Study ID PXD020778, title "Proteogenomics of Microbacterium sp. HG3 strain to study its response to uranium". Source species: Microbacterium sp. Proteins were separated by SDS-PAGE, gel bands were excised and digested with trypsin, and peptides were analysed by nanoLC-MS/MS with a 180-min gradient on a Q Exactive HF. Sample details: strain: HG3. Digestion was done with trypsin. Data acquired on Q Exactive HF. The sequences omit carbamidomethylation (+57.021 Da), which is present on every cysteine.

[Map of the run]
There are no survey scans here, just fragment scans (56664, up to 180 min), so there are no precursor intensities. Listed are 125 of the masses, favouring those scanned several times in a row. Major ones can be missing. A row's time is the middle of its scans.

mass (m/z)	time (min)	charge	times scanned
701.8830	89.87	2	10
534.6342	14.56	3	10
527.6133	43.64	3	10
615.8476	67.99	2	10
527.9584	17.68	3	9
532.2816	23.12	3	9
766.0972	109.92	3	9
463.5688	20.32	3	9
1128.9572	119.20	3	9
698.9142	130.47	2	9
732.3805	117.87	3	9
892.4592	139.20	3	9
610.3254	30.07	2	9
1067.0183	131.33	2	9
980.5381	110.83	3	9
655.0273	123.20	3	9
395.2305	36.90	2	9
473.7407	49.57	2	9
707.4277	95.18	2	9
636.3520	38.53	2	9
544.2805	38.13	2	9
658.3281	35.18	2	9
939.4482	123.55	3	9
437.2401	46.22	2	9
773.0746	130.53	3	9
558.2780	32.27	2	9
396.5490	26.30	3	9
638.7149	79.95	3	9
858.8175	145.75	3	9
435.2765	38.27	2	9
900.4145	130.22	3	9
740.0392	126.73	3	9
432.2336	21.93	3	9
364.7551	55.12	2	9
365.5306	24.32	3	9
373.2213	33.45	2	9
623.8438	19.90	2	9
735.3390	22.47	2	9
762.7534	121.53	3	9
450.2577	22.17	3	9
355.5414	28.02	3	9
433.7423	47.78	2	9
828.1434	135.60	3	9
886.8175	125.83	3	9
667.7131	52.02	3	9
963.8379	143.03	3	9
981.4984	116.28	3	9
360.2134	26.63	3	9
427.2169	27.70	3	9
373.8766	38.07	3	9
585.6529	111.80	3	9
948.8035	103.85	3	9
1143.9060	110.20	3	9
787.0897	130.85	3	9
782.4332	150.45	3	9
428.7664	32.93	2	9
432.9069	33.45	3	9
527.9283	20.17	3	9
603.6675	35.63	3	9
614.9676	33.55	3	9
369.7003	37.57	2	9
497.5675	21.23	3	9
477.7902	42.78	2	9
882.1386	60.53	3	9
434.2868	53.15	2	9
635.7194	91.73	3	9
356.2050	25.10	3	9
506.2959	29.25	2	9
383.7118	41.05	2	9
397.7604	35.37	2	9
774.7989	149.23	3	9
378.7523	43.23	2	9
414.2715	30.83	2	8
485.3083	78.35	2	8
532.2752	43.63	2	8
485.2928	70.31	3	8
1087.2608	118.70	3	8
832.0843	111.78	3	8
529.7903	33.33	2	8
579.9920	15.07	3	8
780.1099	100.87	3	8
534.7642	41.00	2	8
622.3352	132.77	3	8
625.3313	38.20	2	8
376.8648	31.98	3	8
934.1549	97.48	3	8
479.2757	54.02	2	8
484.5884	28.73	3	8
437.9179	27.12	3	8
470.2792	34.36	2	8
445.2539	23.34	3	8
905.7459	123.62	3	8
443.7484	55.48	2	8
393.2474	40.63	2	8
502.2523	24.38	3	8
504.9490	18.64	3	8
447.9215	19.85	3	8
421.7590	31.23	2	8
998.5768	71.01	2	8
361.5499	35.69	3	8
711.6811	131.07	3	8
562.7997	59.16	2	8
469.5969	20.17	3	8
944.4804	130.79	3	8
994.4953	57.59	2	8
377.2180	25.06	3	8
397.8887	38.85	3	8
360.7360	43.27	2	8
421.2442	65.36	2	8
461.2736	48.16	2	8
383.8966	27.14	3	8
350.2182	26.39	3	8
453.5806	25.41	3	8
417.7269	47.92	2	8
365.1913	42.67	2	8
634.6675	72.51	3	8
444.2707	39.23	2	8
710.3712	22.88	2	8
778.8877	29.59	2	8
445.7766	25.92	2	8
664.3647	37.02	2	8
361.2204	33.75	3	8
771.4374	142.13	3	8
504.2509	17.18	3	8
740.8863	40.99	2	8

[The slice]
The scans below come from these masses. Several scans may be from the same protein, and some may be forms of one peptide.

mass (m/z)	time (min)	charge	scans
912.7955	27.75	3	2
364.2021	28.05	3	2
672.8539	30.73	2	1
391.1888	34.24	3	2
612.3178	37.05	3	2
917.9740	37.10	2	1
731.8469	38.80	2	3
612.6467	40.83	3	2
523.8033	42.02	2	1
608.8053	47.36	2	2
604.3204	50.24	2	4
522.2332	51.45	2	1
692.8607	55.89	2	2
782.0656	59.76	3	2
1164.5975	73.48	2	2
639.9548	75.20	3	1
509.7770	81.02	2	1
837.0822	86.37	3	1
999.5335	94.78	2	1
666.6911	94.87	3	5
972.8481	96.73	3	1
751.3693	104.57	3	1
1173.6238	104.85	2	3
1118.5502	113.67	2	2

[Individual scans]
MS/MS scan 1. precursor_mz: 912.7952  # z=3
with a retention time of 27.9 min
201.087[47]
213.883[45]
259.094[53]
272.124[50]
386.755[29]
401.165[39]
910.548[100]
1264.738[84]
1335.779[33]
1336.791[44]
Proposed sequence: AAEETTADAPVETDAPEKPAPLSAAKR
Match probability: 0.60
Lower-ranked matches: n/a
Peaks accounted for:
201.087	int AE
259.094	int EE
272.124	b3
401.165	b4
910.548	y9
1264.738	y12
1335.779	y13
1336.791	y13 13C

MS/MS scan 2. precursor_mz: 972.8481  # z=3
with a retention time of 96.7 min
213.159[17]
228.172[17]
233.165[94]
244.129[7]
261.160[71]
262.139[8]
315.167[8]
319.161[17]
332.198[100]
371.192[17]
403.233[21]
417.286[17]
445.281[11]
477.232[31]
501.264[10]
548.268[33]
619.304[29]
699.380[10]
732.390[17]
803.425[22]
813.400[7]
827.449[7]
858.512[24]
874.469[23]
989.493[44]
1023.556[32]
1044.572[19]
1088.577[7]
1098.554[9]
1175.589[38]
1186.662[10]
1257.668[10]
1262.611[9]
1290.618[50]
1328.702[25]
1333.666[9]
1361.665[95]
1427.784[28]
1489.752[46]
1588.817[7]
Proposed sequence: FIALADKVADAAAAVKADSVDAALAASAGDK
Match probability: 0.99
Lower-ranked matches: n/a
Peaks accounted for:
228.172	int KV
233.165	a2
244.129	y2-18
261.160	b2
262.139	y2
315.167	int ADK
319.161	y3
332.198	b3
371.192	int ALAD
417.286	a4
445.281	b4
477.232	y5
548.268	y6
619.304	y7
732.390	y8
803.425	y9
858.512	b8
874.469	y10
989.493	y11
1044.572	b10
1175.589	y13
1186.662	b12
1257.668	b13
1290.618	y14
1361.665	y15
1427.784	b15
1489.752	y16
1588.817	y17

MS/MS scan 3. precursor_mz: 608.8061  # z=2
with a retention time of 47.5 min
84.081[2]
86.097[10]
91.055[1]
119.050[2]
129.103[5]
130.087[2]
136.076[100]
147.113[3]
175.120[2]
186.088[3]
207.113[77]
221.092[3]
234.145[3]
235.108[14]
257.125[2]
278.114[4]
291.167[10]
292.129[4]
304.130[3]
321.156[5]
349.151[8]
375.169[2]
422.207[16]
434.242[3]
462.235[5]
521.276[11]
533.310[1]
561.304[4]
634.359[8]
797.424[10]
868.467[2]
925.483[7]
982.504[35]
Proposed sequence: AYGGAYIVMGSK
Match probability: 0.99
Lower-ranked matches: n/a
Peaks accounted for:
84.081	K-17 immonium
86.097	L/I immonium
129.103	y1-18
130.087	y1-17
136.076	Y immonium
147.113	y1
186.088	int GGA
207.113	a2
221.092	int YG
234.145	y2
235.108	b2
278.114	int YGG
291.167	y3
292.129	b3
321.156	a4
349.151	b4
375.169	int VMGS
422.207	y4
521.276	y5
634.359	y6
797.424	y7
868.467	y8
925.483	y9
982.504	y10

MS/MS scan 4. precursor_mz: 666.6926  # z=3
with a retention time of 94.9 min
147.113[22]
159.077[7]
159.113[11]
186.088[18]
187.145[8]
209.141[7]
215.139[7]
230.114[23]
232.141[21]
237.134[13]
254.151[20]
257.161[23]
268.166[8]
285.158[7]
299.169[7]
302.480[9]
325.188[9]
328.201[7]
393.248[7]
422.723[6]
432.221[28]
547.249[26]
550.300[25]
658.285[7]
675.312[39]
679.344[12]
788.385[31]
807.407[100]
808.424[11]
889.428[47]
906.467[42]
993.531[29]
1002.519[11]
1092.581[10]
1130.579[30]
Proposed sequence: GAGVAAVTGALGALTLQDAEGR
Match probability: 0.90
Lower-ranked matches: n/a
Peaks accounted for:
186.088	b3
230.114	int TGA
232.141	y2
257.161	a4
285.158	b4
299.169	int AGVA
432.221	y4
547.249	y5
658.285	y6-17
675.312	y6
788.385	y7
889.428	y8
1002.519	y9
1130.579	y11
Apparently also in the isolation window: HVELAEQVVSVGEEVFVK [z=3] - y1 147.113, b2 237.134, y3 393.248, b5 550.300, b6 679.344, b8 906.467, y9 993.531

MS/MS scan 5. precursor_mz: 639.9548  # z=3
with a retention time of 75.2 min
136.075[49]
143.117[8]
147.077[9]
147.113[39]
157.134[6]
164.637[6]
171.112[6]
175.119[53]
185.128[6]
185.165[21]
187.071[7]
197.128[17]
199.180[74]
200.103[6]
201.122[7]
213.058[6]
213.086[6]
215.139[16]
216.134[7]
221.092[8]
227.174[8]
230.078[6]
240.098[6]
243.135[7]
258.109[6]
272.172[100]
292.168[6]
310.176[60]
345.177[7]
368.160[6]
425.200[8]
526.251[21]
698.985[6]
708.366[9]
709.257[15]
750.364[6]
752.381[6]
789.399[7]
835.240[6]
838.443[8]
Proposed sequence: no peptide assigned

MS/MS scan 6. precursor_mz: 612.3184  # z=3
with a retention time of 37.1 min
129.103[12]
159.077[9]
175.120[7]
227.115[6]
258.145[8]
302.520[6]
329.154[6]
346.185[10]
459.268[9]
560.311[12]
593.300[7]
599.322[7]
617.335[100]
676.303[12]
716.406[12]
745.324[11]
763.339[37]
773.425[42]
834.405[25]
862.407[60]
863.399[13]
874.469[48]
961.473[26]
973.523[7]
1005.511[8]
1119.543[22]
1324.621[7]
Proposed sequence: SRPYGDSVVTGVGTINGR
Match probability: 0.99
Lower-ranked matches: n/a
Peaks accounted for:
159.077	int TG
175.120	y1
227.115	b2-17
258.145	int VTG
329.154	y3-17
346.185	y3
459.268	y4
560.311	y5
599.322	y6-18
617.335	y6
676.303	b6
716.406	y7
745.324	b7-18
763.339	b7
773.425	y8
834.405	a8
862.407	b8
874.469	y9
961.473	b9
1119.543	b11

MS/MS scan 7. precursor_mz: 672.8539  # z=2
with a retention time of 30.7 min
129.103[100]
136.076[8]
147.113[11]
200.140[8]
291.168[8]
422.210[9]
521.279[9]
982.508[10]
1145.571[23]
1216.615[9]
Against scan 3, this peptide measures about 128.10 Da heavier. The peaks in common include that scan's y1, y3, y4, y5 and y10.
Proposed sequence: KAYGGAYIVMGSK
Match probability: 0.99
Lower-ranked matches: n/a
Peaks accounted for:
129.103	y1-18
136.076	Y immonium
147.113	y1
200.140	b2
291.168	y3
422.210	y4
521.279	y5
982.508	y10
1145.571	y11
1216.615	y12

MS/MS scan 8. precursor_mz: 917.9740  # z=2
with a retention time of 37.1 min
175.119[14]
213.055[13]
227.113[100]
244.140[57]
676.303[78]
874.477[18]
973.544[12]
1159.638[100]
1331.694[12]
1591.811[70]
The same neutral mass as scan 6, in a different charge state and at about the same time. The peaks in common include that scan's b6, y1 and y9.
Proposed sequence: SRPYGDSVVTGVGTINGR
Match probability: 0.90
Lower-ranked matches: n/a
Peaks accounted for:
175.119	y1
227.113	b2-17
244.140	b2
676.303	b6
874.477	y9
973.544	y10
1159.638	y12
1331.694	y14
1591.811	y16

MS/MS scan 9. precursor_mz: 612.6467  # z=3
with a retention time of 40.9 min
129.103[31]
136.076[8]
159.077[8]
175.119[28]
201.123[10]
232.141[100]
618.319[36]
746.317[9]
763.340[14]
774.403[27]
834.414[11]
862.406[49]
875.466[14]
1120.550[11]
Compared with scan 6, this peptide measures about 0.98 Da heavier. Shared peaks include scan 6's b7, b8 and y1. Shifted by that mass: scan 6's y6 to 618.319, y8 to 774.403, y9 to 875.466.
Proposed sequence: SRPYGDSVVTGVGTIN(+0.98)GR
Match probability: 0.90
Lower-ranked matches: n/a
Peaks accounted for:
136.076	Y immonium
159.077	int TG
175.119	y1
201.123	int VT
232.141	y2
618.319	y6
746.317	b7-17
763.340	b7
774.403	y8
834.414	a8
862.406	b8
875.466	y9

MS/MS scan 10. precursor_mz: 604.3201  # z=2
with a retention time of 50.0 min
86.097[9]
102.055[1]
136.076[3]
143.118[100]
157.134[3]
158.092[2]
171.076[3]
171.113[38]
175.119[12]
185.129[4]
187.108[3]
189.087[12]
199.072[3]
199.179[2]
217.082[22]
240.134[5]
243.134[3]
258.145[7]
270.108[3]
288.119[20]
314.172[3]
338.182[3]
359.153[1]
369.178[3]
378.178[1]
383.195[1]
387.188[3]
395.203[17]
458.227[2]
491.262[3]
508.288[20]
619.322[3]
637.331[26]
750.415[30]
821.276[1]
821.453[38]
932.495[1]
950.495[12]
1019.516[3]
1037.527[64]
Proposed sequence: AVSEALEIGYR
Match probability: 0.99
Lower-ranked matches: n/a
Peaks accounted for:
86.097	L/I immonium
102.055	E immonium
136.076	Y immonium
143.118	a2
157.134	int AL-28
158.092	y1-17
171.113	b2
175.119	y1
185.129	int AL
187.108	int VS
189.087	int SE-28
199.072	int SE-18
217.082	int SE
240.134	b3-18
243.134	int LE
258.145	b3
270.108	int SEA-18
288.119	int SEA
314.172	int EAL
338.182	y2
369.178	b4-18
378.178	y3-17
387.188	b4
395.203	y3
458.227	b5
491.262	y4-17
508.288	y4
619.322	y5-18
637.331	y5
750.415	y6
821.453	y7
950.495	y8
1019.516	y9-18
1037.527	y9

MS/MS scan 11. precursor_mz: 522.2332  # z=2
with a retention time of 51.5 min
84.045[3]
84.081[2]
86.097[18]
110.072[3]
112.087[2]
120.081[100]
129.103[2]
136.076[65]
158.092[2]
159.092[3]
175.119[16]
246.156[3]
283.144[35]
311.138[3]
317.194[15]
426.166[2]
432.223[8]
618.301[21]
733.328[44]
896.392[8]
Proposed sequence: FYDWDAAR
Match probability: 0.99
Lower-ranked matches: n/a
Peaks accounted for:
112.087	R-17 immonium
120.081	F immonium
136.076	Y immonium
158.092	y1-17
159.092	W immonium
175.119	y1
246.156	y2
283.144	a2
311.138	b2
317.194	y3
426.166	b3
432.223	y4
618.301	y5
733.328	y6
896.392	y7

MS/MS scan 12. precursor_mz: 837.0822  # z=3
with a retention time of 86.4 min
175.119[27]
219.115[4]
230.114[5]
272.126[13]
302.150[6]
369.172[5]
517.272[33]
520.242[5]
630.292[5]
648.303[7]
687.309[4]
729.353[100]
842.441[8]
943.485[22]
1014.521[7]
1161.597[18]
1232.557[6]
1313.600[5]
Proposed sequence: GVEFTQPTQSNGVFATLPDGVADR isolated at M+3
Match probability: 0.75
Lower-ranked matches: GVEFTQPTQSN(+0.98)GVFATLPDGVADR isolated at M+2 (0.10)
Deamidation and a 13C precursor both add about 1 Da.
Peaks accounted for under the best match:
175.119	y1
219.115	int FA
230.114	int TQ
272.126	int DGV
517.272	y5
729.353	y7
842.441	y8
943.485	y9
1014.521	y10
1161.597	y11

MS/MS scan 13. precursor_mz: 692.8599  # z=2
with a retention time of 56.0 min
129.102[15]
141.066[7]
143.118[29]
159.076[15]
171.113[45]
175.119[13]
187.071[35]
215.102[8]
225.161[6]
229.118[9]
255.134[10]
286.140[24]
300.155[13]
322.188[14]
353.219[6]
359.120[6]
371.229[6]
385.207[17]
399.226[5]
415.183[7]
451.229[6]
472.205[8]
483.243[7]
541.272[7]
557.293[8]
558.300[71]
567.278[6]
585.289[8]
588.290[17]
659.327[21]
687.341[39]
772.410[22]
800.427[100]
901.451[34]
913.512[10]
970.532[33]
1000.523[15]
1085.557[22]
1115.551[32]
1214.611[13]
Proposed sequence: GELDGIIEPANTR
Match probability: 0.99
Lower-ranked matches: n/a
Peaks accounted for:
159.076	a2
175.119	y1
187.071	b2
229.118	int LD
286.140	int LDG
300.155	b3
399.226	int LDGI
415.183	b4
472.205	b5
541.272	y5-17
557.293	a6
558.300	y5
567.278	b6-18
585.289	b6
687.341	y6
800.427	y7
913.512	y8
970.532	y9
1085.557	y10
Apparently also in the isolation window: VAVDVELAHEFR [z=2] - b2 171.113, y2 322.188, b4 385.207, y3 451.229, y4 588.290, y5 659.327, y6 772.410, y7 901.451, y8 1000.523, y9 1115.551, y10 1214.611

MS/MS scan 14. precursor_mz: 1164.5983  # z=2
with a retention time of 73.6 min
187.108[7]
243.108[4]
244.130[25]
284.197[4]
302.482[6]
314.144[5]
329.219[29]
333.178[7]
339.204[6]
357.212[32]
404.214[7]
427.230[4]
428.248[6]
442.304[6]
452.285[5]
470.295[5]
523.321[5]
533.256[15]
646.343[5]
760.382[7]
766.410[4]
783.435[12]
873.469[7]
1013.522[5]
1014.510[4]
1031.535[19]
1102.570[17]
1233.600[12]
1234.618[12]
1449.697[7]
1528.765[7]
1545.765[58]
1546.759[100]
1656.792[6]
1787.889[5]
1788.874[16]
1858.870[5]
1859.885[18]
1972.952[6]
Proposed sequence: SVGIIANQPSQMAGTLNIEAGEK
Match probability: 0.99
Lower-ranked matches: n/a
Peaks accounted for:
187.108	b2
243.108	int NQ
244.130	b3
284.197	int GII
314.144	int ANQ
329.219	a4
333.178	y3
339.204	b4-18
357.212	b4
404.214	y4
427.230	int IANQ
442.304	a5
452.285	b5-18
470.295	b5
523.321	b6-18
533.256	y5
646.343	y6
760.382	y7
766.410	b8-17
783.435	b8
873.469	y8
1013.522	y10-18
1014.510	y10-17
1031.535	y10
1102.570	y11
1233.600	y12
1545.765	y15
1546.759	y15 13C
1656.792	y16-17
1787.889	y17
1858.870	y18

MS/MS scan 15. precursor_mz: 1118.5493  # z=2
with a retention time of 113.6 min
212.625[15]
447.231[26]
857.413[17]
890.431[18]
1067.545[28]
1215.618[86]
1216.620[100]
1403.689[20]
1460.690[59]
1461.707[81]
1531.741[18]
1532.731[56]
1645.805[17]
Proposed sequence: IMEFALAGGMPCIGILDSGGAR
Match probability: 0.45
Lower-ranked matches: IMEFAIAGGMPCIGILDSGGAR (0.45)
These differ only by I and L, which have the same mass.
Peaks accounted for under the best match:
447.231	y5
890.431	b9
1215.618	y12
1216.620	y12 13C
1403.689	y14
1460.690	y15
1531.741	y16

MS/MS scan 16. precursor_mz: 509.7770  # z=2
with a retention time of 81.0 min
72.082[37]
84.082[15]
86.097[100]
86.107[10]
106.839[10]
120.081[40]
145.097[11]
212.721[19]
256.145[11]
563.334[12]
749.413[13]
Proposed sequence: TAPWGALFR
Match probability: 0.90
Lower-ranked matches: n/a
Peaks accounted for:
86.097	L/I immonium
120.081	F immonium
145.097	a2
563.334	y5
749.413	y6

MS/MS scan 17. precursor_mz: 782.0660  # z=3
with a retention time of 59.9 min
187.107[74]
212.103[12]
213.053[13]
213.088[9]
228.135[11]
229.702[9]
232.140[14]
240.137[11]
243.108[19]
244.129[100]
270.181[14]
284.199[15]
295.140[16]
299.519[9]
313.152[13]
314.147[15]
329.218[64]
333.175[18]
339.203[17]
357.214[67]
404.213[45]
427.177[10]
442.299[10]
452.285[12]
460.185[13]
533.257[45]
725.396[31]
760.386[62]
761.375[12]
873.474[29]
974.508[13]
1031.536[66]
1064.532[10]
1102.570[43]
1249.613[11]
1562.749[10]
Against scan 14, this peptide measures about 15.99 Da heavier. The peaks in common include scan 14's b4, y3, y4, y5, y7, y8, y10 and y11. Shifted by that mass: that scan's y12 to 1249.613.
Proposed sequence: SVGIIANQPSQM(+15.99)AGTLNIEAGEK
Match probability: 0.99
Lower-ranked matches: n/a
Peaks accounted for:
187.107	b2
228.135	int LN
243.108	int NQ
244.129	b3
270.181	int VGI
284.199	int GII
295.140	int QPS-18
313.152	int QPS
314.147	int ANQ
329.218	a4
333.175	y3
339.203	b4-18
357.214	b4
404.213	y4
452.285	b5-18
460.185	int PSQM(+15.99)
533.257	y5
760.386	y7
873.474	y8
974.508	y9
1031.536	y10
1102.570	y11
1249.613	y12

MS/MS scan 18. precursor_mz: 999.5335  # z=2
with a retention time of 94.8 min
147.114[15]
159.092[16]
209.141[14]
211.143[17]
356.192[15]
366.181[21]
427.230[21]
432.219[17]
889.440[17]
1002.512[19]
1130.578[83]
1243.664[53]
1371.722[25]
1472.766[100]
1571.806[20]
Same neutral mass as scan 4, at another charge and at about the same time. Shared peaks include that scan's y4, y8, y9 and y11.
Proposed sequence: GAGVAAVTGALGALTLQDAEGR
Match probability: 0.90
Lower-ranked matches: n/a
Peaks accounted for:
356.192	b5
427.230	b6
432.219	y4
889.440	y8
1002.512	y9
1130.578	y11
1243.664	y12
1371.722	y14
1472.766	y15

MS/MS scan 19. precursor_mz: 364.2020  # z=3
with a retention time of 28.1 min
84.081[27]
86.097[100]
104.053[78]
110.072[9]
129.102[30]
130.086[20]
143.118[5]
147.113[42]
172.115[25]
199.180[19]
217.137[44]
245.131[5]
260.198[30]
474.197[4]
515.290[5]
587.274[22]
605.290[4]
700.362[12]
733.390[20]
Proposed sequence: MLLSDRDIK
Match probability: 0.98
Lower-ranked matches: n/a
Peaks accounted for:
84.081	K-17 immonium
86.097	L/I immonium
104.053	M immonium
129.102	y1-18
130.086	y1-17
147.113	y1
217.137	a2
245.131	b2
260.198	y2
474.197	int SDRD
733.390	y6

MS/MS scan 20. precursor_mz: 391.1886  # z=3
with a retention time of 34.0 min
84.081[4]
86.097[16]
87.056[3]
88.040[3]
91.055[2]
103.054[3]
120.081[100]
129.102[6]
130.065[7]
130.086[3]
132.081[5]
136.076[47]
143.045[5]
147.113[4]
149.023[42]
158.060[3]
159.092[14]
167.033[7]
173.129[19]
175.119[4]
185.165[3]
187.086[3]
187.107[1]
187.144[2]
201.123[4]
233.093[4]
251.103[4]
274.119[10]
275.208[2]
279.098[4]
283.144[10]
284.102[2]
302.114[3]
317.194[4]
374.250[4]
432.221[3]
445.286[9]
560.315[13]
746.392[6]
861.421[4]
Compared with scan 11, the neutral mass is about 128.09 Da heavier. Moved by the same mass: that scan's y2 to 374.250 (y3 here), y3 to 445.286 (y4 here), y4 to 560.315 (y5 here), y5 to 746.392 (y6 here), y6 to 861.421 (y7 here).
Proposed sequence: FYDWDAARK
Match probability: 0.99
Lower-ranked matches: n/a
Peaks accounted for:
84.081	K-17 immonium
88.040	D immonium
120.081	F immonium
129.102	y1-18
130.086	y1-17
136.076	Y immonium
147.113	y1
159.092	W immonium
251.103	int YD-28
274.119	int DW-28
279.098	int YD
283.144	a2
302.114	int DW
374.250	y3
445.286	y4
560.315	y5
746.392	y6
861.421	y7

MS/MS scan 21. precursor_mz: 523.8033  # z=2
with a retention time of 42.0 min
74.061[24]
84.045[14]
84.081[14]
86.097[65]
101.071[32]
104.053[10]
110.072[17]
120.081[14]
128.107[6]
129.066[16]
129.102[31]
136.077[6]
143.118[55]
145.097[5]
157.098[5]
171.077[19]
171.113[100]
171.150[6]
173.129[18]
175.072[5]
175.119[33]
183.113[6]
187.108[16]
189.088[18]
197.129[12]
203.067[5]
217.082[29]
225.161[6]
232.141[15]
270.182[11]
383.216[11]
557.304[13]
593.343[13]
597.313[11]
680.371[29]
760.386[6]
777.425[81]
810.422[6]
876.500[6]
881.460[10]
Proposed sequence: AVVPSAIYAR
Match probability: 0.99
Lower-ranked matches: n/a
Peaks accounted for:
86.097	L/I immonium
136.077	Y immonium
143.118	a2
171.113	b2
175.119	y1
197.129	int VP
270.182	b3
593.343	y5
680.371	y6
760.386	y7-17
777.425	y7
876.500	y8

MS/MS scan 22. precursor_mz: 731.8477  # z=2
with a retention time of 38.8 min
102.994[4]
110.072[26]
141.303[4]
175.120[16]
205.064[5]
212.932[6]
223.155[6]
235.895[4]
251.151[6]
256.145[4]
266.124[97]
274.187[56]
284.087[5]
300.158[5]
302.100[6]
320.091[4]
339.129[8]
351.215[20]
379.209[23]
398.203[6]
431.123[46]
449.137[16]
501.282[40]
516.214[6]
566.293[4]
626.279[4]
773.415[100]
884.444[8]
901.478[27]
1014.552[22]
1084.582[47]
Proposed sequence: EDGM(+15.99)IQPSSIDVR
Match probability: 0.99
Lower-ranked matches: n/a
Peaks accounted for:
175.120	y1
205.064	int GM(+15.99)
274.187	y2
284.087	b3-18
302.100	b3
320.091	int DGM(+15.99)
431.123	b4-18
449.137	b4
626.279	b6-64
773.415	y7
884.444	y8-17
901.478	y8
1014.552	y9

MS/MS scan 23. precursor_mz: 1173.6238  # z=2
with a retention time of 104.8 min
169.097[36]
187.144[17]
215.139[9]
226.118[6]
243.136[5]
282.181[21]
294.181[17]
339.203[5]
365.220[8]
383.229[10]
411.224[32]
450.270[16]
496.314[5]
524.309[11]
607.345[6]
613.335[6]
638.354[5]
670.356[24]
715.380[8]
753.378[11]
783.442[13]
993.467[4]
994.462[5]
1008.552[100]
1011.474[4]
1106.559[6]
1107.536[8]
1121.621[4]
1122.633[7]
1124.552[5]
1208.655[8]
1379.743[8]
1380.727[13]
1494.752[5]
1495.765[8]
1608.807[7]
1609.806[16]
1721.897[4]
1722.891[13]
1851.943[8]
Proposed sequence: TIPALELNDGNSIPQLGYGVFK
Match probability: 0.99
Lower-ranked matches: n/a
Peaks accounted for:
169.097	int PA
187.144	a2
215.139	b2
226.118	int PQ
243.136	int LE
282.181	int IPA
294.181	y2
339.203	int IPQ
365.220	b4-18
383.229	b4
411.224	int PALE
450.270	y4
496.314	b5
524.309	int PALEL
607.345	b6-18
613.335	y5
638.354	int PALELN
670.356	y6
783.442	y7
1008.552	y9
1121.621	y10
1208.655	y11
1379.743	y13
1494.752	y14
1495.765	y14 13C
1608.807	y15
1721.897	y16

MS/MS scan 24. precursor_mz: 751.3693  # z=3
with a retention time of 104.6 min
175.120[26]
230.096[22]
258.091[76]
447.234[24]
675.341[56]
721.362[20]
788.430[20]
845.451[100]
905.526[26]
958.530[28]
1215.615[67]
Proposed sequence: IM(+15.99)EFALAGGMPCIGILDSGGAR
Match probability: 0.45
Lower-ranked matches: IM(+15.99)EFAIAGGMPCIGILDSGGAR (0.45)
These differ only by I and L, which have the same mass.
Peaks accounted for under the best match:
175.120	y1
230.096	int PC-28
258.091	int PC
447.234	y5
675.341	y7
721.362	b6
788.430	y8
845.451	y9
958.530	y10
1215.615	y12

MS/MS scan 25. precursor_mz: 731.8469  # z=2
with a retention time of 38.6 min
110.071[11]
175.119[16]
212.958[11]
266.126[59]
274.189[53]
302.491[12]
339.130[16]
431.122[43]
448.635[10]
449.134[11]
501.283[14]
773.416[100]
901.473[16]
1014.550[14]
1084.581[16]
The same precursor as scan 22 and at about the same time. The peaks in common include that scan's b4, y1, y2, y7, y8 and y9.
Proposed sequence: EDGM(+15.99)IQPSSIDVR
Match probability: 0.90
Lower-ranked matches: n/a
Peaks accounted for:
175.119	y1
274.189	y2
431.122	b4-18
449.134	b4
773.416	y7
901.473	y8
1014.550	y9

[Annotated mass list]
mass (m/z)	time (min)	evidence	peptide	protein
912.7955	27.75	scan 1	AAEETTADAPVETDAPEKPAPLSAAKR (uncertain)	-
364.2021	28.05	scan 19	MLLSDRDIK	dcd
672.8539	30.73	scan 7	KAYGGAYIVMGSK	Acyl-CoA carboxylase subunit beta (A0AAJ5VDB9)
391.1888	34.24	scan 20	FYDWDAARK	Low specificity L-threonine aldolase (A0AAD3ZZA6)
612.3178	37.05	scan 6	SRPYGDSVVTGVGTINGR	Acyl-CoA carboxylase subunit beta (A0AAJ5VDB9)
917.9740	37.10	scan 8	SRPYGDSVVTGVGTINGR	Acyl-CoA carboxylase subunit beta (A0AAJ5VDB9)
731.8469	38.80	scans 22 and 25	EDGM(+15.99)IQPSSIDVR	dcd
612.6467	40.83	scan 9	SRPYGDSVVTGVGTIN(+0.98)GR	Acyl-CoA carboxylase subunit beta (A0AAJ5VDB9)
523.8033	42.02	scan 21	AVVPSAIYAR	-
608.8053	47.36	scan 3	AYGGAYIVMGSK	Acyl-CoA carboxylase subunit beta (A0AAJ5VDB9)
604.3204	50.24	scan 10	AVSEALEIGYR	2,5-diketo-D-gluconic acid reductase (A0A4Y4B5M7)
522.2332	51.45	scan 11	FYDWDAAR	Low specificity L-threonine aldolase (A0AAD3ZZA6)
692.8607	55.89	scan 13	GELDGIIEPANTR	Acyl-CoA carboxylase subunit beta (A0AAJ5VDB9)
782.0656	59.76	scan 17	SVGIIANQPSQM(+15.99)AGTLNIEAGEK	Acyl-CoA carboxylase subunit beta (A0AAJ5VDB9)
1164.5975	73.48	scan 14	SVGIIANQPSQMAGTLNIEAGEK	Acyl-CoA carboxylase subunit beta (A0AAJ5VDB9)
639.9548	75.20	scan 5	unlabelled	-
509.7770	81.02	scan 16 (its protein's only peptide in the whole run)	TAPWGALFR	DUF4395 domain-containing protein (A0A4Y4B962) (rests on one peptide)
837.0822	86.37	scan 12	GVEFTQPTQSNGVFATLPDGVADR isolated at M+3 (uncertain)	Low specificity L-threonine aldolase (A0AAD3ZZA6)
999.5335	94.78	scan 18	GAGVAAVTGALGALTLQDAEGR	-
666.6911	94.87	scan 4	GAGVAAVTGALGALTLQDAEGR	-
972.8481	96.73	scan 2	FIALADKVADAAAAVKADSVDAALAASAGDK	-
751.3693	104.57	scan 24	IM(+15.99)EFALAGGMPCIGILDSGGAR (I or L uncertain)	Acyl-CoA carboxylase subunit beta (A0AAJ5VDB9)
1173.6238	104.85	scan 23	TIPALELNDGNSIPQLGYGVFK	2,5-diketo-D-gluconic acid reductase (A0A4Y4B5M7)
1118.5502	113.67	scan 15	IMEFALAGGMPCIGILDSGGAR (I or L uncertain)	Acyl-CoA carboxylase subunit beta (A0AAJ5VDB9)

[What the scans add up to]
- Scans 3, 6, 7, 8, 9, 13, 14, 15, 17 and 24: 6 peptides of Acyl-CoA carboxylase subunit beta (PWF71_05670, A0AAJ5VDB9, Microbacterium maritypicum). These scans cover residues 79-96, 123-144, 332-354, 414-426 and 493-505 of its 532 residues.
- Scans 10 and 23: 2 peptides of 2,5-diketo-D-gluconic acid reductase (MLI01_06650, A0A4Y4B5M7, Microbacterium maritypicum). These scans cover residues 2-23 and 32-42 of its 278 residues.
- Scans 11, 12 and 20: 3 peptides of Low specificity L-threonine aldolase (F6W70_02630, A0AAD3ZZA6, Microbacterium maritypicum). These scans cover residues 289-312 and 319-327 of its 355 residues.
- Scans 19, 22 and 25: 2 peptides of dCTP deaminase, dUMP-forming (dcd, A0A4Y4B928, Microbacterium maritypicum). These scans cover residues 1-9 and 23-35 of its 201 residues.